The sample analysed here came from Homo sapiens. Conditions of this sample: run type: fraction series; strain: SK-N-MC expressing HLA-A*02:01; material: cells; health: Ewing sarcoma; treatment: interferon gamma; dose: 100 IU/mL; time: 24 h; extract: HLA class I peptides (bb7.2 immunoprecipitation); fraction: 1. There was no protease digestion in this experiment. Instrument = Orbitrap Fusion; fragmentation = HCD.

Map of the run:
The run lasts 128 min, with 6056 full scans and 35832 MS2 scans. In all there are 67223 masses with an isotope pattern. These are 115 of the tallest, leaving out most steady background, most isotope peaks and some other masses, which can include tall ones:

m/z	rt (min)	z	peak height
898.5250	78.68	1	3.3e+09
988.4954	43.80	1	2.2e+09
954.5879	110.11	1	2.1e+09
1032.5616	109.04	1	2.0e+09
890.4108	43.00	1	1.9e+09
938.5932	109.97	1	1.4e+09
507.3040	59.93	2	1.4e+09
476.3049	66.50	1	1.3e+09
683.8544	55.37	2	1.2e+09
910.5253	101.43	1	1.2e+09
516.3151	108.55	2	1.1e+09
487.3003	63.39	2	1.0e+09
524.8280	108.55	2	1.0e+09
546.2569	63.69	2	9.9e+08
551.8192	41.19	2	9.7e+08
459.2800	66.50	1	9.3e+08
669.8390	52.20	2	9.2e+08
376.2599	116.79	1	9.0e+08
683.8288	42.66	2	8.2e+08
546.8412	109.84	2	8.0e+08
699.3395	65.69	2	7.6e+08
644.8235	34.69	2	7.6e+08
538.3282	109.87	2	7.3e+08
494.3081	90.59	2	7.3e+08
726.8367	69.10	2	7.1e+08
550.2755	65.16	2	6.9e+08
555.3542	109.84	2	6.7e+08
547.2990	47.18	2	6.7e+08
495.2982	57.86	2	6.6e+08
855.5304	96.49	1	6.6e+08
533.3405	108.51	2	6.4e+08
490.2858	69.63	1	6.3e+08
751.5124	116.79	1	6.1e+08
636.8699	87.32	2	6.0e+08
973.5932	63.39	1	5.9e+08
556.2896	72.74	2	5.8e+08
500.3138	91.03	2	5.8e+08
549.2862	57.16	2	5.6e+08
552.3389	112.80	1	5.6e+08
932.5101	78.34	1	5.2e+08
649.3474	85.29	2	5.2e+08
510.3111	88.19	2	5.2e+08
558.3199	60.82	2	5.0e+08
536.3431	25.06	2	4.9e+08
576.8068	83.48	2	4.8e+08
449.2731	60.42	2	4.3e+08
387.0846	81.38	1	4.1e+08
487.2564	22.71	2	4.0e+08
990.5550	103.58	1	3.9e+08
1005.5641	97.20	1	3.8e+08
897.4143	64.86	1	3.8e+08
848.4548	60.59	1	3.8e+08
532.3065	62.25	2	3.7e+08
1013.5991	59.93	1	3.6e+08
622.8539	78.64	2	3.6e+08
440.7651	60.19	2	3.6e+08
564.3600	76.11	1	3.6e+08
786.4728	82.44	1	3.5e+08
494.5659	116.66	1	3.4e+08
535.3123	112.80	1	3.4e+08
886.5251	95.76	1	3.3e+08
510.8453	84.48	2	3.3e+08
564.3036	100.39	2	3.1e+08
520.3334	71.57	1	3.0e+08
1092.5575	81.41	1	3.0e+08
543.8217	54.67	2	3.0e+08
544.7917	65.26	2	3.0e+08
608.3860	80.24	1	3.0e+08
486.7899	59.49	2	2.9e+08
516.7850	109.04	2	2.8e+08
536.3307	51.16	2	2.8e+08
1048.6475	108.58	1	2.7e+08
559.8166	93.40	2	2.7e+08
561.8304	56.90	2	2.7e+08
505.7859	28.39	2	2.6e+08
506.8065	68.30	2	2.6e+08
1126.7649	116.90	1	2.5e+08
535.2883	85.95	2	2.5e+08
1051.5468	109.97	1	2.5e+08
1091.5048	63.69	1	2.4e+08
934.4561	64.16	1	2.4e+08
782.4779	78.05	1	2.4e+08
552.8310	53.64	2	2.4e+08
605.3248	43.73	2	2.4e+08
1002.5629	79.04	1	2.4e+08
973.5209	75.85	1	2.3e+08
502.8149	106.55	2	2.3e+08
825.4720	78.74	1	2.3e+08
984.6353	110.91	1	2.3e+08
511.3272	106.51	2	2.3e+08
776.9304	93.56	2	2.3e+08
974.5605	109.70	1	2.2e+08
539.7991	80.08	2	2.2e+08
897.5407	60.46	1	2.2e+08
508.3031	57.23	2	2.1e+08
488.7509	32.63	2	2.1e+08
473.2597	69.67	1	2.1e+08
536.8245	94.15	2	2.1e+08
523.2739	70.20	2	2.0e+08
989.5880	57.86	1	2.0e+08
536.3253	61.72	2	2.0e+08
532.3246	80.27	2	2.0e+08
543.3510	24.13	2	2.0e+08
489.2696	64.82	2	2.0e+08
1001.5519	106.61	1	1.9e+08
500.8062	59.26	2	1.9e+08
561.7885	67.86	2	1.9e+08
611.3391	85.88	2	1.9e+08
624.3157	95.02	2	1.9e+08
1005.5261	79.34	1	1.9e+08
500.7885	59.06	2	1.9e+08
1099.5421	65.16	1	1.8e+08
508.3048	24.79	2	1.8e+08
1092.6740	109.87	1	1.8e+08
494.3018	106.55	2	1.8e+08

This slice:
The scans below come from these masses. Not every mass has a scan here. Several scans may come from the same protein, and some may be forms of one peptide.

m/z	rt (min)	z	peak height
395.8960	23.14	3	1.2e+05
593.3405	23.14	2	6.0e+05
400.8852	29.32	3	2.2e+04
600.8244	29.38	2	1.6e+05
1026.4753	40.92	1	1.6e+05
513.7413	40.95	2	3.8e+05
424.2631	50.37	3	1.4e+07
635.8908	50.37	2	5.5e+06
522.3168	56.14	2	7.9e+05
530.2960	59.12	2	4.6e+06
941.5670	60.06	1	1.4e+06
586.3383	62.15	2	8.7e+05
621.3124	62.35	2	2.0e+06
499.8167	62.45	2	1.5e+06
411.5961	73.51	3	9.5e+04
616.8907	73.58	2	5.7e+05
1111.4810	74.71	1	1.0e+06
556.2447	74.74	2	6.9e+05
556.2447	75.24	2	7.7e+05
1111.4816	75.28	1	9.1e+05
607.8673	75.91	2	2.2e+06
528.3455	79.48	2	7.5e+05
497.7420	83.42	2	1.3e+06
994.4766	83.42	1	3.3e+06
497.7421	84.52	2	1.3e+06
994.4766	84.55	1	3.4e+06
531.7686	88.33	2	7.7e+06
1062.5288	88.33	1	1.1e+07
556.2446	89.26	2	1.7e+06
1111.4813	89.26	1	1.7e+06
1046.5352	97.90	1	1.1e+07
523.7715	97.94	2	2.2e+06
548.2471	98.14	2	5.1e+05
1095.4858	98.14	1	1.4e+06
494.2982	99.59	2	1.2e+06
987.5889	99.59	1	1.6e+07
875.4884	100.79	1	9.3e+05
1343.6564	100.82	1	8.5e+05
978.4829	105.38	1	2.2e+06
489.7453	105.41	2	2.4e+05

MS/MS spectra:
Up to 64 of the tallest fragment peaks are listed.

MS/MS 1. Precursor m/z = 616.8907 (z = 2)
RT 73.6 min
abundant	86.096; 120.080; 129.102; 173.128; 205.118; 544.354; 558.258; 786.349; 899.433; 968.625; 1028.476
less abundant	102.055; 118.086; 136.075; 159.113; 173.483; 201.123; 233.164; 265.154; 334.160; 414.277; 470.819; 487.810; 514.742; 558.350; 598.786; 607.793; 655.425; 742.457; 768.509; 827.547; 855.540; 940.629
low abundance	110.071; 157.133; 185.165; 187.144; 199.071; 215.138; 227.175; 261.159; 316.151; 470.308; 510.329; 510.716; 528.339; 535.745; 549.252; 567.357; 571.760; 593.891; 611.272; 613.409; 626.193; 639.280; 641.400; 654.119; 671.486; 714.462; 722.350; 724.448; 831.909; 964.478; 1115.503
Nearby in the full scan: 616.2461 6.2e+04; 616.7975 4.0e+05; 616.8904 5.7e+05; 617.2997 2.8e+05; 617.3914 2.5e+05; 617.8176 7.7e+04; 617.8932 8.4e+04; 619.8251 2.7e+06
Top candidate: SLIRGKSLLFV (99%)
Protein: Probable ATP-dependent RNA helicase DDX56 (DDX56, Q9NY93)
Explained peaks: 118.086 (y1), 265.154 (y2), 201.123 (b2), 470.308 (b4), 655.425 (b6), 742.457 (b7), 855.540 (b8), 968.625 (b9), 558.350 (b10++), 724.448 (b7-H2O), 173.128 (a2), 714.462 (a7), 827.547 (a8), 940.629 (a9), 86.096 (immonium L/I), 120.080 (immonium F)
Further peaks fit a co-eluting peptide: KM[Oxidation]FESFIESV (2+), giving 205.118 (y2), 334.160 (y3), 639.280 (b5), 786.349 (b6), 899.433 (b7), 1028.476 (b8), 1115.503 (b9)

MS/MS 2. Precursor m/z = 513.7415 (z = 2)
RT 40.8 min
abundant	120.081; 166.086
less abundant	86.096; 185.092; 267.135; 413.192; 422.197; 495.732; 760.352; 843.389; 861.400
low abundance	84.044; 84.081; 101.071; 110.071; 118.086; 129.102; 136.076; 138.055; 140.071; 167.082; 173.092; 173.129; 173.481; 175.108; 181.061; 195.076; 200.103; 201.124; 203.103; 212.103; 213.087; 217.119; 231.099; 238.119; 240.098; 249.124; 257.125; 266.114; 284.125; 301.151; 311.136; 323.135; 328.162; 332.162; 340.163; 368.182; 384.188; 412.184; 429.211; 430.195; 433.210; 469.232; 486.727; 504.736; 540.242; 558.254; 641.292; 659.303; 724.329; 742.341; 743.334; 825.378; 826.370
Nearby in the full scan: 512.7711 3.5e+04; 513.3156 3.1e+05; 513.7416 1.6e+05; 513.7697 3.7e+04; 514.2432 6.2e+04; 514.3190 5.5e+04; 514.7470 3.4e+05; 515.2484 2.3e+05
Top candidate: ETAQQTTTF (99%)
Protein: Guanine nucleotide-binding protein subunit beta-4 (GNB4, Q9HAV0)
Explained peaks: 166.086 (y1), 267.135 (y2), 368.182 (y3), 469.232 (y4), 231.099 (b2), 430.195 (b4), 558.254 (b5), 659.303 (b6), 760.352 (b7), 861.400 (b8), 249.124 (y2-H2O), 213.087 (b2-H2O), 284.125 (b3-H2O), 412.184 (b4-H2O), 540.242 (b5-H2O), 641.292 (b6-H2O), 742.341 (b7-H2O), 843.389 (b8-H2O), 203.103 (a2), 504.736 (precursor-H2O++), 173.092 (int TA), 200.103 (int AQ), 257.125 (int QQ), 301.151 (int TAQ), 328.162 (int AQQ), 429.211 (int TAQQ), 84.044 (immonium E-H2O), 101.071 (immonium Q), 120.081 (immonium F)

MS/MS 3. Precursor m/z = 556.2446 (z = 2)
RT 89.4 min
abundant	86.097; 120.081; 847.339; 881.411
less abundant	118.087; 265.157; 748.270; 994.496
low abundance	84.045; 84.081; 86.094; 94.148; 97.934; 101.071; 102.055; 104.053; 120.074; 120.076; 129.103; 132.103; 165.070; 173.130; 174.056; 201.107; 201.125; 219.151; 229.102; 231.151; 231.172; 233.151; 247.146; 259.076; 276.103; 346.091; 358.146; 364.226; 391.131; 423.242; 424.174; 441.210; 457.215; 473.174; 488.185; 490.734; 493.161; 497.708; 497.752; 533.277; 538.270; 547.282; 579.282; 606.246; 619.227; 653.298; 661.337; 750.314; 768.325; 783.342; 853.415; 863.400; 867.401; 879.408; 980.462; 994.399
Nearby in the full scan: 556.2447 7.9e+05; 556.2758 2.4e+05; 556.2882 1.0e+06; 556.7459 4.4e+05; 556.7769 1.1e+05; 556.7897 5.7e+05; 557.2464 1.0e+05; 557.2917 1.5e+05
Top candidate: M[Oxidation]QDPMEVFV (99%)
Protein: ATP-dependent RNA helicase DDX39A (DDX39A, O00148)
Explained peaks: 118.087 (y1), 265.157 (y2), 364.226 (y3), 276.103 (b2), 391.131 (b3), 488.185 (b4), 619.227 (b5), 748.270 (b6), 847.339 (b7), 994.399 (b8), 247.146 (y2-H2O), 259.076 (b2-NH3), 783.342 (b7-CH4SO), 201.107 (int PM-CO), 229.102 (int PM), 358.146 (int PME), 457.215 (int PMEV), 473.174 (int DPME), 84.045 (immonium E-H2O), 101.071 (immonium Q), 102.055 (immonium E), 104.053 (immonium M), 120.081 (immonium F)

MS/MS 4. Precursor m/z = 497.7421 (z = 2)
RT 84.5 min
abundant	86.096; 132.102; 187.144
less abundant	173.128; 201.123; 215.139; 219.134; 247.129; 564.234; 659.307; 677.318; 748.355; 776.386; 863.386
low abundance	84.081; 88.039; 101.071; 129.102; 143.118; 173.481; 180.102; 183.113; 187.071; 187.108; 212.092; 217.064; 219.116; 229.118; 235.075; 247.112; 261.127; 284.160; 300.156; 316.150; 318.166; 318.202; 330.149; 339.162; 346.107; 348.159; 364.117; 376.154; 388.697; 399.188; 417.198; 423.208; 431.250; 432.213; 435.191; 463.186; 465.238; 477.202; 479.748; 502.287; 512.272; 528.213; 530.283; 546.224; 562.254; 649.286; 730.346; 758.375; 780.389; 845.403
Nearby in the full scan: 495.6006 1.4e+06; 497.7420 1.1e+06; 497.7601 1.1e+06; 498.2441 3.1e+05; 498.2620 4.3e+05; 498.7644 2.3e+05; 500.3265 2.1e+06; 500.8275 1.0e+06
Top candidate: SLM[Oxidation]SEIADL (99%)
Protein: Epsin-1 (EPN1, Q9Y6I3) (or a close relative)
Explained peaks: 132.102 (y1), 247.129 (y2), 318.166 (y3), 431.250 (y4), 201.123 (b2), 348.159 (b3), 435.191 (b4), 564.234 (b5), 677.318 (b6), 748.355 (b7), 863.386 (b8), 229.118 (y2-H2O), 300.156 (y3-H2O), 183.113 (b2-H2O), 284.160 (b3-CH4SO), 330.149 (b3-H2O), 546.224 (b5-H2O), 659.307 (b6-H2O), 730.346 (b7-H2O), 173.128 (a2), 187.071 (int AD), 217.064 (int M[Oxidation]S-H2O), 235.075 (int M[Oxidation]S), 261.127 (int LM[Oxidation]), 346.107 (int M[Oxidation]SE-H2O), 364.117 (int M[Oxidation]SE), 477.202 (int LM[Oxidation]SE), 86.096 (immonium L/I), 88.039 (immonium D)
Further peaks fit a co-eluting peptide: TLSDIM[Oxidation]VSL (2+), giving 215.139 (b2), 219.134 (y2), 318.202 (y3), 417.198 (b4), 465.238 (y4), 530.283 (b5), 776.386 (b7)

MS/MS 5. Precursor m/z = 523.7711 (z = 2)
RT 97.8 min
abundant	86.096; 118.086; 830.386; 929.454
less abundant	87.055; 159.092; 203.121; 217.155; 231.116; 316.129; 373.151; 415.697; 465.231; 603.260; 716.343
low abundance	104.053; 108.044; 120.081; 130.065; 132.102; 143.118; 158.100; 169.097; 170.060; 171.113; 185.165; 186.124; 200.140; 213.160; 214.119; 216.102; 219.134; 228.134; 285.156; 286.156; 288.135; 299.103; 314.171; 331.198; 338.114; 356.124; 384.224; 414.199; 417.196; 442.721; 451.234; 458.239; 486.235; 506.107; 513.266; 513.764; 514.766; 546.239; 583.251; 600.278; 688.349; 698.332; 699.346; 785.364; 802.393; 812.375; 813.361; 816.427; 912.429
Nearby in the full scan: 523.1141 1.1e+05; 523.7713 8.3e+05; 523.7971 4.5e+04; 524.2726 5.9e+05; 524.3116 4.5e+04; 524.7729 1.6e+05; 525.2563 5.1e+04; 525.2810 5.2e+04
Top candidate: MVWEGLNVV (99%)
Protein: Nucleoside diphosphate kinase B (NME2, P22392) (or a close relative)
Explained peaks: 118.086 (y1), 217.155 (y2), 331.198 (y3), 816.427 (y7), 231.116 (b2), 417.196 (b3), 546.239 (b4), 603.260 (b5), 716.343 (b6), 830.386 (b7), 929.454 (b8), 314.171 (y3-NH3), 698.332 (b6-H2O), 812.375 (b7-H2O), 813.361 (b7-NH3), 912.429 (b8-NH3), 203.121 (a2), 688.349 (a6), 802.393 (a7), 514.766 (precursor-H2O++), 143.118 (int GL-CO), 171.113 (int GL), 186.124 (int NV-CO), 200.140 (int LN-CO), 214.119 (int NV), 228.134 (int LN), 285.156 (int GLN), 286.156 (int VW), 288.135 (int WE-CO), 316.129 (int WE), 373.151 (int WEG), 384.224 (int GLNV), 414.199 (int EGLN), 486.235 (int WEGL), 86.096 (immonium L/I), 87.055 (immonium N), 104.053 (immonium M), 159.092 (immonium W)

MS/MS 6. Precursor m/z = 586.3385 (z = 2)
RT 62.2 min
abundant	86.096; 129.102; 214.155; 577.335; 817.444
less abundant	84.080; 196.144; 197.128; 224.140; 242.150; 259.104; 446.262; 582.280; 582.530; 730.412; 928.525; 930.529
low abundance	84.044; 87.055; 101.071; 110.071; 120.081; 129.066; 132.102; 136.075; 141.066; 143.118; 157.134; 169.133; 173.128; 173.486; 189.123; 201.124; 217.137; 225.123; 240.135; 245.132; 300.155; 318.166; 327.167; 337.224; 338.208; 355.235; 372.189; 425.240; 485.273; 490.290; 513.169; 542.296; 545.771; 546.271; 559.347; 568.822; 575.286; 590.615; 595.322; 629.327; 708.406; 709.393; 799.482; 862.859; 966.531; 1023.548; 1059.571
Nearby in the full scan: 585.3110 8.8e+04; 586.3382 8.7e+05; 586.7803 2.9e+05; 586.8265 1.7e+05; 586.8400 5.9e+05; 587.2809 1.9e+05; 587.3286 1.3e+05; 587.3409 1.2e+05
Top candidate: QLLSGNLKEGL (99%)
Protein: Putative RRN3-like protein RRN3P1 (RRN3P1, Q2M238) (or a close relative)
Explained peaks: 132.102 (y1), 189.123 (y2), 318.166 (y3), 446.262 (y4), 559.347 (y5), 730.412 (y7), 817.444 (y8), 930.529 (y9), 242.150 (b2), 355.235 (b3), 300.155 (y3-H2O), 224.140 (b2-H2O), 225.123 (b2-NH3), 337.224 (b3-H2O), 338.208 (b3-NH3), 425.240 (b4-NH3), 595.322 (b6-H2O), 708.406 (b7-H2O), 709.393 (b7-NH3), 966.531 (b9-NH3), 1023.548 (b10-NH3), 101.071 (a1), 214.155 (a2), 577.335 (precursor-H2O++), 173.128 (int LS-CO), 201.124 (int LS), 259.104 (int SGN), 372.189 (int LSGN), 485.273 (int NLKE), 84.044 (immonium E-H2O), 84.080 (immonium K-NH3), 86.096 (immonium L/I), 87.055 (immonium N)

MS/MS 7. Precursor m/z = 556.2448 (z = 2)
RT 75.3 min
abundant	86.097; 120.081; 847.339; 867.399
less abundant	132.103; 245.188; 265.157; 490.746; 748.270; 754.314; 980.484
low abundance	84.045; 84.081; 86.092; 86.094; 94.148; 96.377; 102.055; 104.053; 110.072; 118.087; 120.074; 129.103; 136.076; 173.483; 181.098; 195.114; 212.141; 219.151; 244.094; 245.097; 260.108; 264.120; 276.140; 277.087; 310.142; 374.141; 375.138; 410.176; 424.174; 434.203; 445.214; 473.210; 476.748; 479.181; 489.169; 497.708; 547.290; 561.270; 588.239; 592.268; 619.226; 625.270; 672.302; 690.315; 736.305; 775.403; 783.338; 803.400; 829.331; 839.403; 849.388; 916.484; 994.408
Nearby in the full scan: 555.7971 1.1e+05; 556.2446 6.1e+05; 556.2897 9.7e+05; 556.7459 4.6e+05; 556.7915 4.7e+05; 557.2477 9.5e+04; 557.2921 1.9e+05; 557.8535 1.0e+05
The same precursor as scan 3, but 14 min earlier. A modification may sit on another residue here, which would move the fragments between the two sites. Recurring here: scan 3's b5, b6, b7, b8, y1 and y2.
Top candidate: MQDPM[Oxidation]EVFV (99%)
Protein: ATP-dependent RNA helicase DDX39A (DDX39A, O00148)
Explained peaks: 118.087 (y1), 265.157 (y2), 260.108 (b2), 375.138 (b3), 619.226 (b5), 748.270 (b6), 847.339 (b7), 994.408 (b8), 783.338 (b7-CH4SO), 829.331 (b7-H2O), 374.141 (int PM[Oxidation]E), 473.210 (int PM[Oxidation]EV), 489.169 (int DPM[Oxidation]E), 84.045 (immonium E-H2O), 102.055 (immonium E), 104.053 (immonium M), 120.081 (immonium F)
Further peaks fit a co-eluting peptide: KM[Oxidation]FSDEILL (2+), giving 132.103 (y1), 245.188 (y2), 276.140 (b2), 625.270 (b5), 754.314 (b6), 867.399 (b7), 980.484 (b8)

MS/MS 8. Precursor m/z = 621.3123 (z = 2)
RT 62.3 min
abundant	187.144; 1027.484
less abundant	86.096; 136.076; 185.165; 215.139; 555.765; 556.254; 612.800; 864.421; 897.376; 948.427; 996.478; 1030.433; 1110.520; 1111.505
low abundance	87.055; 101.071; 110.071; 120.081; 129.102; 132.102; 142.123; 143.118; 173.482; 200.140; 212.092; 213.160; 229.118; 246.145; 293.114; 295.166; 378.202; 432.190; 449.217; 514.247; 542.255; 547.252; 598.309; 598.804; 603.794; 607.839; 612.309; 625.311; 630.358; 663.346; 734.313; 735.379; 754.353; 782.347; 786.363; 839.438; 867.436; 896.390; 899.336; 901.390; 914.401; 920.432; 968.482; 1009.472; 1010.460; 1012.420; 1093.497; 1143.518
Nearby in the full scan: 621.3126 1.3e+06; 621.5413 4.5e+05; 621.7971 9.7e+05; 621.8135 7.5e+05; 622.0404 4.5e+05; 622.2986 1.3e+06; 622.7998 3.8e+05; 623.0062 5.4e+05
Top candidate: TLYERGFENI (99%)
Protein: Transmembrane protein 214 (TMEM214, Q6NUQ4)
Explained peaks: 132.102 (y1), 246.145 (y2), 735.379 (y6), 864.421 (y7), 1027.484 (y8), 514.247 (y8++), 215.139 (b2), 378.202 (b3), 663.346 (b5), 867.436 (b7), 996.478 (b8), 1110.520 (b9), 555.765 (b9++), 229.118 (y2-NH3), 1009.472 (y8-H2O), 1010.460 (y8-NH3), 1093.497 (b9-NH3), 547.252 (b9-NH3++), 187.144 (a2), 839.438 (a7), 968.482 (a8), 612.309 (precursor-H2O++), 612.800 (precursor-NH3++), 293.114 (int YE), 449.217 (int YER), 86.096 (immonium L/I), 87.055 (immonium N), 120.081 (immonium F), 136.076 (immonium Y)

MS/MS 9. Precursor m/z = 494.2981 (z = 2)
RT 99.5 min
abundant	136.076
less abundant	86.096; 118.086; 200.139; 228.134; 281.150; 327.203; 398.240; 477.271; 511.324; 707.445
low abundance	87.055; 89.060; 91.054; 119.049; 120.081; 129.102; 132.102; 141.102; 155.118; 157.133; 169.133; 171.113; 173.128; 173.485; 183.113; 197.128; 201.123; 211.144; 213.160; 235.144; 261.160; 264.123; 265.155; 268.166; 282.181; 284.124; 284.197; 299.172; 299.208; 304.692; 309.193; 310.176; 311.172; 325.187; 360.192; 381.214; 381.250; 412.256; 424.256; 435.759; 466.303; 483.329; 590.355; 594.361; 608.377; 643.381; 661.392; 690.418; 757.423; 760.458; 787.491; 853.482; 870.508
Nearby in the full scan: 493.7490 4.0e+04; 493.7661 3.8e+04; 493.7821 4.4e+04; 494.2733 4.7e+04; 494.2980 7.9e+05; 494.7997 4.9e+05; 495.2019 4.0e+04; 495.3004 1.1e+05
Top candidate: NLVAIPVYV (99%)
Protein: AP-3 complex subunit mu-1 (AP3M1, Q9Y2T2) (or a close relative)
Explained peaks: 118.086 (y1), 281.150 (y2), 477.271 (y4), 590.355 (y5), 661.392 (y6), 760.458 (y7), 228.134 (b2), 327.203 (b3), 398.240 (b4), 511.324 (b5), 608.377 (b6), 707.445 (b7), 870.508 (b8), 309.193 (b3-H2O), 310.176 (b3-NH3), 381.214 (b4-NH3), 690.418 (b7-NH3), 853.482 (b8-NH3), 87.055 (a1), 200.139 (a2), 299.208 (a3), 483.329 (a5), 169.133 (int PV-CO), 171.113 (int VA), 197.128 (int PV), 211.144 (int IP), 213.160 (int LV), 282.181 (int AIP), 284.197 (int LVA), 360.192 (int PVY), 381.250 (int VAIP), 86.096 (immonium L/I), 136.076 (immonium Y)

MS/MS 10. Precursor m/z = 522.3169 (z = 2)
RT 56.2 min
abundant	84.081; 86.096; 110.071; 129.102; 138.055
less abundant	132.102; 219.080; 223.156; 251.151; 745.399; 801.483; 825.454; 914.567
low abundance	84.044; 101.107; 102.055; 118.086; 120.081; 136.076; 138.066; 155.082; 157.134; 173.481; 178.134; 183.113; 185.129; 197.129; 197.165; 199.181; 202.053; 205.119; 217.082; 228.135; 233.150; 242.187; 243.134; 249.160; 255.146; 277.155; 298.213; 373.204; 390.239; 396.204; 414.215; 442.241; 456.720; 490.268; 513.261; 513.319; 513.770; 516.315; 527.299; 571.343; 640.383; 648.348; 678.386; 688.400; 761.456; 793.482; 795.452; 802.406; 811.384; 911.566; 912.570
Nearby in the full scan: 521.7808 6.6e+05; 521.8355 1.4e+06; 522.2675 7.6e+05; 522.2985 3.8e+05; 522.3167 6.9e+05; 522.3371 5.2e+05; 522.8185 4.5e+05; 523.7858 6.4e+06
Top candidate: HLYILKASV (99%)
Protein: Schlafen family member 5 (SLFN5, Q08AF3)
Explained peaks: 118.086 (y1), 205.119 (y2), 793.482 (y7), 251.151 (b2), 414.215 (b3), 527.299 (b4), 640.383 (b5), 396.204 (b3-H2O), 255.146 (b4-H2O++), 223.156 (a2), 390.239 (int LYI), 84.081 (immonium K-NH3), 86.096 (immonium L/I), 101.107 (immonium K), 110.071 (immonium H), 136.076 (immonium Y)
Further peaks fit a co-eluting peptide: KIIRALSEI (2+), giving 132.102 (y1), 242.187 (b2), 688.400 (y6), 801.483 (y7), 911.566 (b8), 914.567 (y8)

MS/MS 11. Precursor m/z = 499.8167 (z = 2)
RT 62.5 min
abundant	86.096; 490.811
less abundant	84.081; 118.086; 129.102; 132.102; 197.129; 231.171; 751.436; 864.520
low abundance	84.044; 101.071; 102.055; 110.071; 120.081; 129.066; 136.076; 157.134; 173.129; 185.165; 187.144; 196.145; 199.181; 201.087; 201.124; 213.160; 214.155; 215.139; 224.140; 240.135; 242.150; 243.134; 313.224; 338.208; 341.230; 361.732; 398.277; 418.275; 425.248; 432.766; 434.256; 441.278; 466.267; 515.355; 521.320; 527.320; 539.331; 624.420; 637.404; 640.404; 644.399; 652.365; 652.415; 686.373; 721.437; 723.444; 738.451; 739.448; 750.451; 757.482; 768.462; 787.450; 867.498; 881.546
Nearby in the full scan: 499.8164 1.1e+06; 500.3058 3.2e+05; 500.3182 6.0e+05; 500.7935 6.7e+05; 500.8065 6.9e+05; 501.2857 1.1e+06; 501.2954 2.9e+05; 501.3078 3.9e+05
Top candidate: QLLEKGVLV (90%)
Protein: Ras GTPase-activating-like protein IQGAP3 (IQGAP3, Q86VI3)
Explained peaks: 118.086 (y1), 231.171 (y2), 515.355 (y5), 644.399 (y6), 757.482 (y7), 242.150 (b2), 768.462 (b7), 881.546 (b8), 441.278 (b8++), 213.160 (y2-H2O), 224.140 (b2-H2O), 338.208 (b3-NH3), 466.267 (b4-H2O), 652.365 (b6-NH3), 750.451 (b7-H2O), 751.436 (b7-NH3), 864.520 (b8-NH3), 432.766 (b8-NH3++), 101.071 (a1), 214.155 (a2), 490.811 (precursor-H2O++), 215.139 (int LE-CO), 243.134 (int LE), 398.277 (int KGVL), 84.044 (immonium E-H2O), 84.081 (immonium K-NH3), 86.096 (immonium L/I), 102.055 (immonium E)
Further peaks fit a co-eluting peptide: KLAPNLTEL (2+), giving 132.102 (y1), 313.224 (b3), 637.404 (b6), 686.373 (y6), 738.451 (b7), 867.498 (b8)

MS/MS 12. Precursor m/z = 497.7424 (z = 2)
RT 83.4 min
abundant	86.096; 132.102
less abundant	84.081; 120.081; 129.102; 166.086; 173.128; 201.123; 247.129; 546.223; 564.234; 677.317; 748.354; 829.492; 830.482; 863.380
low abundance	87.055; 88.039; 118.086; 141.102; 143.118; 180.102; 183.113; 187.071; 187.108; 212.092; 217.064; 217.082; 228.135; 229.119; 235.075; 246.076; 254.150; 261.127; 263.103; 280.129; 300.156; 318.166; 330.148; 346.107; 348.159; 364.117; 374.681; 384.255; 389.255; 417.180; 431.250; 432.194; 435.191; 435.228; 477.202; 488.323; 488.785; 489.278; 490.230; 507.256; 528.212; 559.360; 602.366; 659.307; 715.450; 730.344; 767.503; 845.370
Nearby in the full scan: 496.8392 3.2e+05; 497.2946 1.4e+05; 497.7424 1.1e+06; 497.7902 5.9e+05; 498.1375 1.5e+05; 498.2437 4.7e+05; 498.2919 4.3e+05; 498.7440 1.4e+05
Same precursor as scan 4. Shared peaks include that scan's b5, b6, b7, b8, y1, y2, y3 and y4.
Top candidate: SLM[Oxidation]SEIADL (99%)
Protein: Epsin-1 (EPN1, Q9Y6I3) (or a close relative)
Explained peaks: 132.102 (y1), 247.129 (y2), 318.166 (y3), 431.250 (y4), 201.123 (b2), 348.159 (b3), 435.191 (b4), 564.234 (b5), 677.317 (b6), 748.354 (b7), 863.380 (b8), 229.119 (y2-H2O), 300.156 (y3-H2O), 183.113 (b2-H2O), 330.148 (b3-H2O), 417.180 (b4-H2O), 546.223 (b5-H2O), 659.307 (b6-H2O), 730.344 (b7-H2O), 845.370 (b8-H2O), 173.128 (a2), 187.071 (int AD), 217.064 (int M[Oxidation]S-H2O), 217.082 (int SE), 235.075 (int M[Oxidation]S), 261.127 (int LM[Oxidation]), 346.107 (int M[Oxidation]SE-H2O), 364.117 (int M[Oxidation]SE), 477.202 (int LM[Oxidation]SE), 86.096 (immonium L/I), 88.039 (immonium D)
Further peaks fit a co-eluting peptide: KLFVGGLNF (2+), giving 166.086 (y1), 280.129 (y2), 389.255 (b3), 488.323 (b4), 507.256 (y5), 602.366 (b6), 715.450 (b7), 829.492 (b8)

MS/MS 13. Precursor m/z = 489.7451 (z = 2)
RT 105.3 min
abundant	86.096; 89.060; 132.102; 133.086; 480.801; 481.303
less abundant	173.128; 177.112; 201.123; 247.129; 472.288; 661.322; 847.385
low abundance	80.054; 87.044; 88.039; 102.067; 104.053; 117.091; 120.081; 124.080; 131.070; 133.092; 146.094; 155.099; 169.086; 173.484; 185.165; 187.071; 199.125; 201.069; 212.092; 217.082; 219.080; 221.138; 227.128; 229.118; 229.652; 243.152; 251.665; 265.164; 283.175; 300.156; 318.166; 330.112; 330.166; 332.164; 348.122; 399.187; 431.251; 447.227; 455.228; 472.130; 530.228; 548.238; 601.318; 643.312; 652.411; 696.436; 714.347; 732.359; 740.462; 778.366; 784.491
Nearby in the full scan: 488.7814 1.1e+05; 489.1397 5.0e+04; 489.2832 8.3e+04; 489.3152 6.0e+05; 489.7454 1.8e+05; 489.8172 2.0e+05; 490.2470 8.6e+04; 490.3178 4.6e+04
Relative to scan 4, this peptide measures about 15.99 Da lighter. Recurring here: that scan's b2, y1, y2, y3 and y4. Moved by the same mass: that scan's b3 to 332.164, b5 to 548.238, b6 to 661.322, b7 to 732.359, b8 to 847.385.
Top candidate: SLMSEIADL (99%)
Protein: Epsin-1 (EPN1, Q9Y6I3) (or a close relative)
Explained peaks: 132.102 (y1), 247.129 (y2), 318.166 (y3), 431.251 (y4), 778.366 (y7), 201.123 (b2), 332.164 (b3), 548.238 (b5), 661.322 (b6), 732.359 (b7), 847.385 (b8), 229.118 (y2-H2O), 300.156 (y3-H2O), 530.228 (b5-H2O), 643.312 (b6-H2O), 714.347 (b7-H2O), 173.128 (a2), 330.112 (int MSE-H2O), 330.166 (int SEI), 348.122 (int MSE), 86.096 (immonium L/I), 88.039 (immonium D), 104.053 (immonium M)

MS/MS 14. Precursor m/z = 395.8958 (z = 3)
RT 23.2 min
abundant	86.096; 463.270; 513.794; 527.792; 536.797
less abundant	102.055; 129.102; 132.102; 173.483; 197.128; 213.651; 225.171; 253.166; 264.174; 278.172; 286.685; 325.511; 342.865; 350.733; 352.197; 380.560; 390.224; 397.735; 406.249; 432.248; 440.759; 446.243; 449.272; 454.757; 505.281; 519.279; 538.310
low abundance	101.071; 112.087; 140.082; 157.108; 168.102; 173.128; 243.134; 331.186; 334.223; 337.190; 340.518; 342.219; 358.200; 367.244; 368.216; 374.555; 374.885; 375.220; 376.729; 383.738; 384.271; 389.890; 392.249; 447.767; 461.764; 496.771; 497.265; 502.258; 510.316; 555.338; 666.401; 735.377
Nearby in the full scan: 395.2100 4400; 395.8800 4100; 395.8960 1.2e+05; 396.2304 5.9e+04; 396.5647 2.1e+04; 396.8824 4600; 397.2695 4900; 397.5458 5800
Top candidate: RLREKQNEI (99%)
Protein: Schlafen family member 5 (SLFN5, Q08AF3)
Explained peaks: 132.102 (y1), 213.651 (b3++), 555.338 (b4), 278.172 (b4++), 342.219 (b5++), 406.249 (b6++), 463.270 (b7++), 527.792 (b8++), 243.134 (y2-H2O), 253.166 (b2-NH3), 538.310 (b4-NH3), 666.401 (b5-NH3), 397.735 (b6-NH3++), 454.757 (b7-NH3++), 519.279 (b8-NH3++), 389.890 (precursor-H2O+++), 390.224 (precursor-NH3+++), 86.096 (immonium L/I), 101.071 (immonium Q), 102.055 (immonium E), 112.087 (immonium R-NH3)

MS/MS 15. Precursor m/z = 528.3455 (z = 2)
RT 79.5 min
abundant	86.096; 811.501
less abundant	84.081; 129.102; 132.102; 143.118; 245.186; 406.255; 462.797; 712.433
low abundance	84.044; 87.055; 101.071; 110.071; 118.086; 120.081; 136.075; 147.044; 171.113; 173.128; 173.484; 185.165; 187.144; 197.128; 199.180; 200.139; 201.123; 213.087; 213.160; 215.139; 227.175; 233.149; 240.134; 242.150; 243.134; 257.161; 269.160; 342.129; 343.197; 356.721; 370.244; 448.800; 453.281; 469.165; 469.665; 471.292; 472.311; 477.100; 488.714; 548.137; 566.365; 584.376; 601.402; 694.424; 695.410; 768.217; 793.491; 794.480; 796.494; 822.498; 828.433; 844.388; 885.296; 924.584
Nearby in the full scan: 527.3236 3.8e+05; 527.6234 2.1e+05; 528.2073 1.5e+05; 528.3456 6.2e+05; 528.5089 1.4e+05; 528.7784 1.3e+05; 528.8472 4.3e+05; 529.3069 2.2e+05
Top candidate: KQLTIQVLL (99%)
Protein: Vacuolar protein sorting-associated protein 16 homolog (VPS16, Q9H269)
Explained peaks: 132.102 (y1), 245.186 (y2), 472.311 (y4), 257.161 (b2), 370.244 (b3), 471.292 (b4), 584.376 (b5), 712.433 (b6), 356.721 (b6++), 811.501 (b7), 406.255 (b7++), 924.584 (b8), 462.797 (b8++), 227.175 (y2-H2O), 240.134 (b2-NH3), 453.281 (b4-H2O), 566.365 (b5-H2O), 694.424 (b6-H2O), 695.410 (b6-NH3), 793.491 (b7-H2O), 794.480 (b7-NH3), 185.165 (int VL-CO), 187.144 (int LT-CO), 197.128 (int LT-H2O), 213.160 (int VL), 215.139 (int LT), 242.150 (int QL), 343.197 (int QLT), 84.044 (immonium Q-NH3), 84.081 (immonium K-NH3), 86.096 (immonium L/I), 101.071 (immonium Q)

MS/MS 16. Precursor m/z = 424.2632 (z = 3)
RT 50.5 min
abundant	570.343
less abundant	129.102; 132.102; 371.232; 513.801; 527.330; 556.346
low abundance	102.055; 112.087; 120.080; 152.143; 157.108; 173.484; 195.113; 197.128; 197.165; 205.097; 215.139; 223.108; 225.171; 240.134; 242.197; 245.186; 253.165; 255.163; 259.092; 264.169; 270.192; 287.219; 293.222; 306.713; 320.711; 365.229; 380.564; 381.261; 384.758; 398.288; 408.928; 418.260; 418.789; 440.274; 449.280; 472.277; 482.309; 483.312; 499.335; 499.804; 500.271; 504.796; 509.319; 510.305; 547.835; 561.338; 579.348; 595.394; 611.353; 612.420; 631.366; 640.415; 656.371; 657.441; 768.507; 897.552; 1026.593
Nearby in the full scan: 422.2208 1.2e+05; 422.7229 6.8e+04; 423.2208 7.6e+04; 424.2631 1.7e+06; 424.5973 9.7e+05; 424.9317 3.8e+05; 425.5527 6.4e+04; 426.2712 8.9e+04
Top candidate: RLKEIKEELL (99%)
Protein: Probable ATP-dependent RNA helicase DDX56 (DDX56, Q9NY93)
Explained peaks: 132.102 (y1), 245.186 (y2), 631.366 (y5), 270.192 (b2), 398.288 (b3), 527.330 (b4), 264.169 (b4++), 640.415 (b5), 320.711 (b5++), 768.507 (b6), 384.758 (b6++), 897.552 (b7), 449.280 (b7++), 1026.593 (b8), 513.801 (b8++), 570.343 (b9++), 253.165 (b2-NH3), 381.261 (b3-NH3), 509.319 (b4-H2O), 510.305 (b4-NH3), 255.163 (b4-H2O++), 440.274 (b7-H2O++), 504.796 (b8-H2O++), 561.338 (b9-H2O++), 242.197 (a2), 499.335 (a4), 612.420 (a5), 418.260 (precursor-H2O+++), 259.092 (int EE), 500.271 (int EIKE), 102.055 (immonium E), 112.087 (immonium R-NH3)

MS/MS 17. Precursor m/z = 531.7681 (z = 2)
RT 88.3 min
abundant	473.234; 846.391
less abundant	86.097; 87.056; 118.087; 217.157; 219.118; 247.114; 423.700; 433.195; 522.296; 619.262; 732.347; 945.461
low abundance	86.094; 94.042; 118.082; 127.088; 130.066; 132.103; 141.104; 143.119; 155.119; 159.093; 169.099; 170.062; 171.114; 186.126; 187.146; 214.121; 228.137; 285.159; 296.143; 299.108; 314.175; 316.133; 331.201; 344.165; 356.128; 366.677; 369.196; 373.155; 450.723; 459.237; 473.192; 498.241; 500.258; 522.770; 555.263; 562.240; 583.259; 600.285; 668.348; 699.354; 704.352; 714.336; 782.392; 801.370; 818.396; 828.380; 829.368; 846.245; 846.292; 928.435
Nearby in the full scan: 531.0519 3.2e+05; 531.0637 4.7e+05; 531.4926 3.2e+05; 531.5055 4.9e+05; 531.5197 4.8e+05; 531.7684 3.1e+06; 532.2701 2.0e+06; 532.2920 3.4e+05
Relative to scan 5, the neutral mass is about 15.99 Da heavier. The peaks in common include that scan's y1, y2 and y3. Shifted by that mass: that scan's b2 to 247.114, b3 to 433.195, b4 to 562.240, b5 to 619.262, b6 to 732.347.
Top candidate: M[Oxidation]VWEGLNVV (99%)
Protein: Nucleoside diphosphate kinase B (NME2, P22392) (or a close relative)
Explained peaks: 118.087 (y1), 217.157 (y2), 331.201 (y3), 247.114 (b2), 433.195 (b3), 562.240 (b4), 619.262 (b5), 732.347 (b6), 846.391 (b7), 945.461 (b8), 314.175 (y3-NH3), 369.196 (b3-CH4SO), 498.241 (b4-CH4SO), 555.263 (b5-CH4SO), 668.348 (b6-CH4SO), 714.336 (b6-H2O), 782.392 (b7-CH4SO), 828.380 (b7-H2O), 829.368 (b7-NH3), 928.435 (b8-NH3), 219.118 (a2), 704.352 (a6), 818.396 (a7), 522.770 (precursor-H2O++), 143.119 (int GL-CO), 171.114 (int GL), 186.126 (int NV-CO), 214.121 (int NV), 228.137 (int LN), 285.159 (int GLN), 316.133 (int WE), 373.155 (int WEG), 86.097 (immonium L/I), 87.056 (immonium N), 159.093 (immonium W)

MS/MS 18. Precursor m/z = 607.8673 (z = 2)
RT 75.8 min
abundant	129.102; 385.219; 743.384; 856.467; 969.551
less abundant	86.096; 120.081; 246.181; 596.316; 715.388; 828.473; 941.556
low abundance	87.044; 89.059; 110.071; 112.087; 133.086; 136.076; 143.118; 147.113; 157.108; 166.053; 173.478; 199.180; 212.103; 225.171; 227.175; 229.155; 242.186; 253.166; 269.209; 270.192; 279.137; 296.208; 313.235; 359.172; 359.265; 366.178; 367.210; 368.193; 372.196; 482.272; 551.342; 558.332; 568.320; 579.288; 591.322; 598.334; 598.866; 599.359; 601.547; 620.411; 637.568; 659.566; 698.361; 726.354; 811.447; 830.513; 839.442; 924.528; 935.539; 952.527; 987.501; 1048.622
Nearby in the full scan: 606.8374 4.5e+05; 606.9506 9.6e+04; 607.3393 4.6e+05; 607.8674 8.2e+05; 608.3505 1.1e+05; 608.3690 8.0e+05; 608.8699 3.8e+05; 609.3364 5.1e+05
Top candidate: RLDPNFLLKV (99%)
Protein: Fanconi anemia group D2 protein (FANCD2, Q9BXW9)
Explained peaks: 246.181 (y2), 359.265 (y3), 830.513 (y7), 270.192 (b2), 385.219 (b3), 482.272 (b4), 596.316 (b5), 743.384 (b6), 372.196 (b6++), 856.467 (b7), 969.551 (b8), 229.155 (y2-NH3), 253.166 (b2-NH3), 367.210 (b3-H2O), 368.193 (b3-NH3), 579.288 (b5-NH3), 726.354 (b6-NH3), 839.442 (b7-NH3), 952.527 (b8-NH3), 568.320 (a5), 715.388 (a6), 828.473 (a7), 941.556 (a8), 598.866 (precursor-H2O++), 599.359 (precursor-NH3++), 199.180 (int LL-CO), 212.103 (int PN), 227.175 (int LL), 242.186 (int LK), 359.172 (int PNF), 86.096 (immonium L/I), 112.087 (immonium R-NH3), 120.081 (immonium F)

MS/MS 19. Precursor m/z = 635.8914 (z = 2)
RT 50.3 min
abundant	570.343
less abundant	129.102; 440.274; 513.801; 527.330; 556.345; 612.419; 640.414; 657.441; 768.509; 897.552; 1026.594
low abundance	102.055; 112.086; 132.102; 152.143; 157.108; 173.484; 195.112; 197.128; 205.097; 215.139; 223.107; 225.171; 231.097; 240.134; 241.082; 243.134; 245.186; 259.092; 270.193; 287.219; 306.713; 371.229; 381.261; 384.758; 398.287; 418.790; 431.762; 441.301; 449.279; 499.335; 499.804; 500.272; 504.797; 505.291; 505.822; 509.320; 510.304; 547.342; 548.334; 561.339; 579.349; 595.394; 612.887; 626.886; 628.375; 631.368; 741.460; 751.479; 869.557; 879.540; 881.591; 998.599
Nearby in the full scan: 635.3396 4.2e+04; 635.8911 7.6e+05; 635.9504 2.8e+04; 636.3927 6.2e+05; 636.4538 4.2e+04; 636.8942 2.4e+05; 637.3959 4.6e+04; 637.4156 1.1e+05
Same neutral mass as scan 16, at another charge and at about the same time. Recurring here: scan 16's b7, b7++, b8, b8++, b9++, y1, y2 and y5.
Top candidate: RLKEIKEELL (99%)
Protein: Probable ATP-dependent RNA helicase DDX56 (DDX56, Q9NY93)
Explained peaks: 132.102 (y1), 245.186 (y2), 631.368 (y5), 270.193 (b2), 398.287 (b3), 527.330 (b4), 640.414 (b5), 768.509 (b6), 384.758 (b6++), 897.552 (b7), 449.279 (b7++), 1026.594 (b8), 513.801 (b8++), 570.343 (b9++), 381.261 (b3-NH3), 509.320 (b4-H2O), 510.304 (b4-NH3), 751.479 (b6-NH3), 879.540 (b7-H2O), 440.274 (b7-H2O++), 504.797 (b8-H2O++), 505.291 (b8-NH3++), 561.339 (b9-H2O++), 499.335 (a4), 612.419 (a5), 869.557 (a7), 998.599 (a8), 626.886 (precursor-H2O++), 215.139 (int EI-CO), 231.097 (int EE-CO), 241.082 (int EE-H2O), 243.134 (int EI), 259.092 (int EE), 371.229 (int LKE), 500.272 (int EIKE), 102.055 (immonium E), 112.086 (immonium R-NH3)

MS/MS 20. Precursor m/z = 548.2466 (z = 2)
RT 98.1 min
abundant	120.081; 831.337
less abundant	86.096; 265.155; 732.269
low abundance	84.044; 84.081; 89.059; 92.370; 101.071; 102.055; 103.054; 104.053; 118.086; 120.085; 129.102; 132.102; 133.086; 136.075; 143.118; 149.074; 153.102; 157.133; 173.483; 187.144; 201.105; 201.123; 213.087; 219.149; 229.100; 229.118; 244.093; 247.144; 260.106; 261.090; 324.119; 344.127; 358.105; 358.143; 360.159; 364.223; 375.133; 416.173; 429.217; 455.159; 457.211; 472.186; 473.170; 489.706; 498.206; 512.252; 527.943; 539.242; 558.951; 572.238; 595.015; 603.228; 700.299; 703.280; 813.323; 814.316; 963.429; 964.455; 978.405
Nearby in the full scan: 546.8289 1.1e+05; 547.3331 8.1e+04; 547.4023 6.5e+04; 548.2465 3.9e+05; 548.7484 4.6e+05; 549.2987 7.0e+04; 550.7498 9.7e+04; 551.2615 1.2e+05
Relative to scan 3, this peptide measures about 16.00 Da lighter. The peaks in common include scan 3's y1, y2 and y3. Moved by the same mass: that scan's b2 to 260.106, b3 to 375.133, b4 to 472.186, b5 to 603.228, b6 to 732.269.
Top candidate: MQDPMEVFV (99%)
Protein: ATP-dependent RNA helicase DDX39A (DDX39A, O00148)
Explained peaks: 118.086 (y1), 265.155 (y2), 364.223 (y3), 260.106 (b2), 375.133 (b3), 472.186 (b4), 603.228 (b5), 732.269 (b6), 831.337 (b7), 978.405 (b8), 247.144 (y2-H2O), 358.105 (b3-NH3), 455.159 (b4-NH3), 813.323 (b7-H2O), 814.316 (b7-NH3), 539.242 (precursor-H2O++), 201.105 (int PM-CO), 201.123 (int EV-CO), 213.087 (int DP), 229.100 (int PM), 229.118 (int EV), 244.093 (int QD), 261.090 (int ME), 344.127 (int DPM), 358.143 (int PME), 360.159 (int MEV), 457.211 (int PMEV), 473.170 (int DPME), 84.044 (immonium E-H2O), 101.071 (immonium Q), 102.055 (immonium E), 104.053 (immonium M), 120.081 (immonium F)

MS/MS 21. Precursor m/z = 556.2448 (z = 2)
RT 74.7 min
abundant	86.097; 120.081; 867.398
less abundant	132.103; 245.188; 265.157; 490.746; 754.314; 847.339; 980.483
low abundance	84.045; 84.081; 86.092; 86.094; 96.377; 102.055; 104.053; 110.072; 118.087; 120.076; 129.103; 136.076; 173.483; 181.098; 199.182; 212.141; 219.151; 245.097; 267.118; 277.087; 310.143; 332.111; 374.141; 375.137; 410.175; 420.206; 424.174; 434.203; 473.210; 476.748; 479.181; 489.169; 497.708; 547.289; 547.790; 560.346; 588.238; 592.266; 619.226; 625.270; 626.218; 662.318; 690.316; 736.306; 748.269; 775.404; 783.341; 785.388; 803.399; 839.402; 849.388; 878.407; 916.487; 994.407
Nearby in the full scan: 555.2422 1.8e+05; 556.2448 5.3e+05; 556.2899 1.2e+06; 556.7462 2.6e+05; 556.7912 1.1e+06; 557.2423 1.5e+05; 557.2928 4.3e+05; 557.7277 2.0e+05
Same precursor as scan 7. Shared peaks include scan 7's b3, b5, b6, b7, b8, y1 and y2.
Top candidate: MQDPM[Oxidation]EVFV (98%)
Protein: ATP-dependent RNA helicase DDX39A (DDX39A, O00148)
Explained peaks: 118.087 (y1), 265.157 (y2), 375.137 (b3), 619.226 (b5), 748.269 (b6), 847.339 (b7), 994.407 (b8), 783.341 (b7-CH4SO), 374.141 (int PM[Oxidation]E), 473.210 (int PM[Oxidation]EV), 489.169 (int DPM[Oxidation]E), 84.045 (immonium E-H2O), 102.055 (immonium E), 104.053 (immonium M), 120.081 (immonium F)
Further peaks fit a co-eluting peptide: KM[Oxidation]FSDEILL (2+), giving 132.103 (y1), 245.188 (y2), 625.270 (b5), 754.314 (b6), 867.398 (b7), 980.483 (b8)

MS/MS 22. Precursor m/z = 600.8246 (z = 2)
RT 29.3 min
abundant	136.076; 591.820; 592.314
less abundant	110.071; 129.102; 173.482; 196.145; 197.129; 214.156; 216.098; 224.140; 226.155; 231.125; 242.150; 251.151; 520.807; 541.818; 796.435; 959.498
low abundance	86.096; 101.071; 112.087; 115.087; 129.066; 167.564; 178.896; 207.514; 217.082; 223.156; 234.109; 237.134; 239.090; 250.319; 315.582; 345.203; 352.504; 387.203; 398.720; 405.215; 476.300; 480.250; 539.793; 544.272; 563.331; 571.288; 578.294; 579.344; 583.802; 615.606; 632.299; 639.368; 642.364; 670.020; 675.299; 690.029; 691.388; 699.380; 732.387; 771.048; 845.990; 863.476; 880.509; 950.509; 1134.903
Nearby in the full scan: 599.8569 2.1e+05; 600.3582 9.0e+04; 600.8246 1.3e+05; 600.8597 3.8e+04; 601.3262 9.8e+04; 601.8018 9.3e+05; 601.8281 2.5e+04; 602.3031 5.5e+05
Top candidate: QLYPKHLSQS (95%)
Protein: Transmembrane protein 214 (TMEM214, Q6NUQ4)
Explained peaks: 234.109 (y2), 571.288 (y5), 699.380 (y6), 796.435 (y7), 398.720 (y7++), 959.498 (y8), 480.250 (y8++), 242.150 (b2), 405.215 (b3), 880.509 (b7), 216.098 (y2-H2O), 217.082 (y2-NH3), 224.140 (b2-H2O), 387.203 (b3-H2O), 863.476 (b7-NH3), 950.509 (b8-NH3), 539.793 (b9-NH3++), 101.071 (a1), 214.156 (a2), 591.820 (precursor-H2O++), 592.314 (precursor-NH3++), 223.156 (int HL-CO), 226.155 (int PK), 251.151 (int HL), 476.300 (int PKHL), 563.331 (int PKHLS), 691.388 (int PKHLSQ), 86.096 (immonium L/I), 110.071 (immonium H), 136.076 (immonium Y)

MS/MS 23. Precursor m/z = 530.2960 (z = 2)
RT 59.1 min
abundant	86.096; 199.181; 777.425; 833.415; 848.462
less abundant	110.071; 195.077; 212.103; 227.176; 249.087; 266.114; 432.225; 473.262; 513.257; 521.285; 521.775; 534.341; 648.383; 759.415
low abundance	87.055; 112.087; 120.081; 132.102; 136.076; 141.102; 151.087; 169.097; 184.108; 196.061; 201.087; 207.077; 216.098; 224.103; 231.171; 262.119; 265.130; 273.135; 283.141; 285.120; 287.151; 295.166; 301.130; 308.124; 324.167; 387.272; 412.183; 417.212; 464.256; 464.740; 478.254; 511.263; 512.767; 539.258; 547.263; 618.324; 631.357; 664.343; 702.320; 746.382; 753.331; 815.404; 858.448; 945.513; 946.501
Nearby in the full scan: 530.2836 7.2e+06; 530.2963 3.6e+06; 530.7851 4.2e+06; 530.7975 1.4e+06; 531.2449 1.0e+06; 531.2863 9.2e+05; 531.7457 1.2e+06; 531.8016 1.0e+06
Top candidate: LLSQSVHYL (99%)
Protein: Fanconi anemia group D2 protein (FANCD2, Q9BXW9)
Explained peaks: 132.102 (y1), 295.166 (y2), 432.225 (y3), 618.324 (y5), 746.382 (y6), 833.415 (y7), 417.212 (y7++), 946.501 (y8), 227.176 (b2), 815.404 (y7-H2O), 199.181 (a2), 521.285 (precursor-H2O++), 216.098 (int SQ), 273.135 (int HY-CO), 301.130 (int HY), 324.167 (int SVH), 86.096 (immonium L/I), 110.071 (immonium H), 136.076 (immonium Y)
Further peaks fit a co-eluting peptide: NPAENFRVL (2+), giving 212.103 (b2), 231.171 (y2), 283.141 (b3), 387.272 (y3), 412.183 (b4), 534.341 (y4), 648.383 (y5), 777.425 (y6), 848.462 (y7), 945.513 (y8)

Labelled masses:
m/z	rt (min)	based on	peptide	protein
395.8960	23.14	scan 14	RLREKQNEI	SLFN5
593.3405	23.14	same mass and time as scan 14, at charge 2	RLREKQNEI	SLFN5
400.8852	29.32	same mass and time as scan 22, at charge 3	QLYPKHLSQS	TMEM214
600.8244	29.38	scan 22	QLYPKHLSQS	TMEM214
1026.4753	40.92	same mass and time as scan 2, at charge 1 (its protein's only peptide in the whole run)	ETAQQTTTF	GNB4 (rests on one peptide)
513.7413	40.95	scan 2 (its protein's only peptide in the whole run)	ETAQQTTTF	GNB4 (rests on one peptide)
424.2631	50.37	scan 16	RLKEIKEELL	DDX56
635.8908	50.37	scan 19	RLKEIKEELL	DDX56
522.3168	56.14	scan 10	HLYILKASV	SLFN5
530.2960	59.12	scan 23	LLSQSVHYL	FANCD2
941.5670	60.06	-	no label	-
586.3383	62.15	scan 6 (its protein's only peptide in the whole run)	QLLSGNLKEGL	RRN3P1 (or a close relative) (rests on one peptide)
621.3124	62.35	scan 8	TLYERGFENI	TMEM214
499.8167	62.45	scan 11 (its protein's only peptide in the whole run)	QLLEKGVLV	IQGAP3 (rests on one peptide)
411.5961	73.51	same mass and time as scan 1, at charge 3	SLIRGKSLLFV	DDX56
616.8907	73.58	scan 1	SLIRGKSLLFV	DDX56
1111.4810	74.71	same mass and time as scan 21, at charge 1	MQDPM[Oxidation]EVFV	DDX39A
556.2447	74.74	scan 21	MQDPM[Oxidation]EVFV	DDX39A
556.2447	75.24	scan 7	MQDPM[Oxidation]EVFV	DDX39A
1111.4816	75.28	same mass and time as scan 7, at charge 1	MQDPM[Oxidation]EVFV	DDX39A
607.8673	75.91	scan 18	RLDPNFLLKV	FANCD2
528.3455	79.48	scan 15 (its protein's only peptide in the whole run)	KQLTIQVLL	VPS16 (rests on one peptide)
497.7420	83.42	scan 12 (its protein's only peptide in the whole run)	SLM[Oxidation]SEIADL	EPN1 (or a close relative) (rests on one peptide)
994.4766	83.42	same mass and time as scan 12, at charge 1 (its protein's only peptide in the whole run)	SLM[Oxidation]SEIADL	EPN1 (or a close relative) (rests on one peptide)
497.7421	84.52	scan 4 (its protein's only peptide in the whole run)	SLM[Oxidation]SEIADL	EPN1 (or a close relative) (rests on one peptide)
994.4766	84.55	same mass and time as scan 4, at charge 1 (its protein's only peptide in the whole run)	SLM[Oxidation]SEIADL	EPN1 (or a close relative) (rests on one peptide)
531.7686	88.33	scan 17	M[Oxidation]VWEGLNVV	NME2 (or a close relative)
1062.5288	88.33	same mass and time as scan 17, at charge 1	M[Oxidation]VWEGLNVV	NME2 (or a close relative)
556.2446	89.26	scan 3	M[Oxidation]QDPMEVFV	DDX39A
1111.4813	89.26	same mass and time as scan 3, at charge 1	M[Oxidation]QDPMEVFV	DDX39A
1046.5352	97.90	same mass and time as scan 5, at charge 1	MVWEGLNVV	NME2 (or a close relative)
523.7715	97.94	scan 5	MVWEGLNVV	NME2 (or a close relative)
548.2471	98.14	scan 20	MQDPMEVFV	DDX39A
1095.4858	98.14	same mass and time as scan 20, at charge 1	MQDPMEVFV	DDX39A
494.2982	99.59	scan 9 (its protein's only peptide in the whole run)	NLVAIPVYV	AP3M1 (or a close relative) (rests on one peptide)
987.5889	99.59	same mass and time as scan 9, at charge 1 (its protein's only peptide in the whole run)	NLVAIPVYV	AP3M1 (or a close relative) (rests on one peptide)
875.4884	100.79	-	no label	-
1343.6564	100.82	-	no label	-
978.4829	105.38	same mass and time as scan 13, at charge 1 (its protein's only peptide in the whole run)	SLMSEIADL	EPN1 (or a close relative) (rests on one peptide)
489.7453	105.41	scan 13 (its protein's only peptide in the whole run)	SLMSEIADL	EPN1 (or a close relative) (rests on one peptide)

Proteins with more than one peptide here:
- Scans 1, 16 and 19: 2 peptides of Probable ATP-dependent RNA helicase DDX56 (DDX56, Q9NY93). These scans cover residues 255-265 and 446-455 of its 547 residues.
- Scans 8 and 22: 2 peptides of Transmembrane protein 214 (TMEM214, Q6NUQ4). These scans cover residues 58-67 and 405-414 of its 689 residues.
- Scans 10 and 14: 2 peptides of Schlafen family member 5 (SLFN5, Q08AF3). These scans cover residues 34-42 and 883-891 of its 891 residues.
- Scans 18 and 23: 2 peptides of Fanconi anemia group D2 protein (FANCD2, Q9BXW9). These scans cover residues 253-262 and 1110-1118 of its 1451 residues.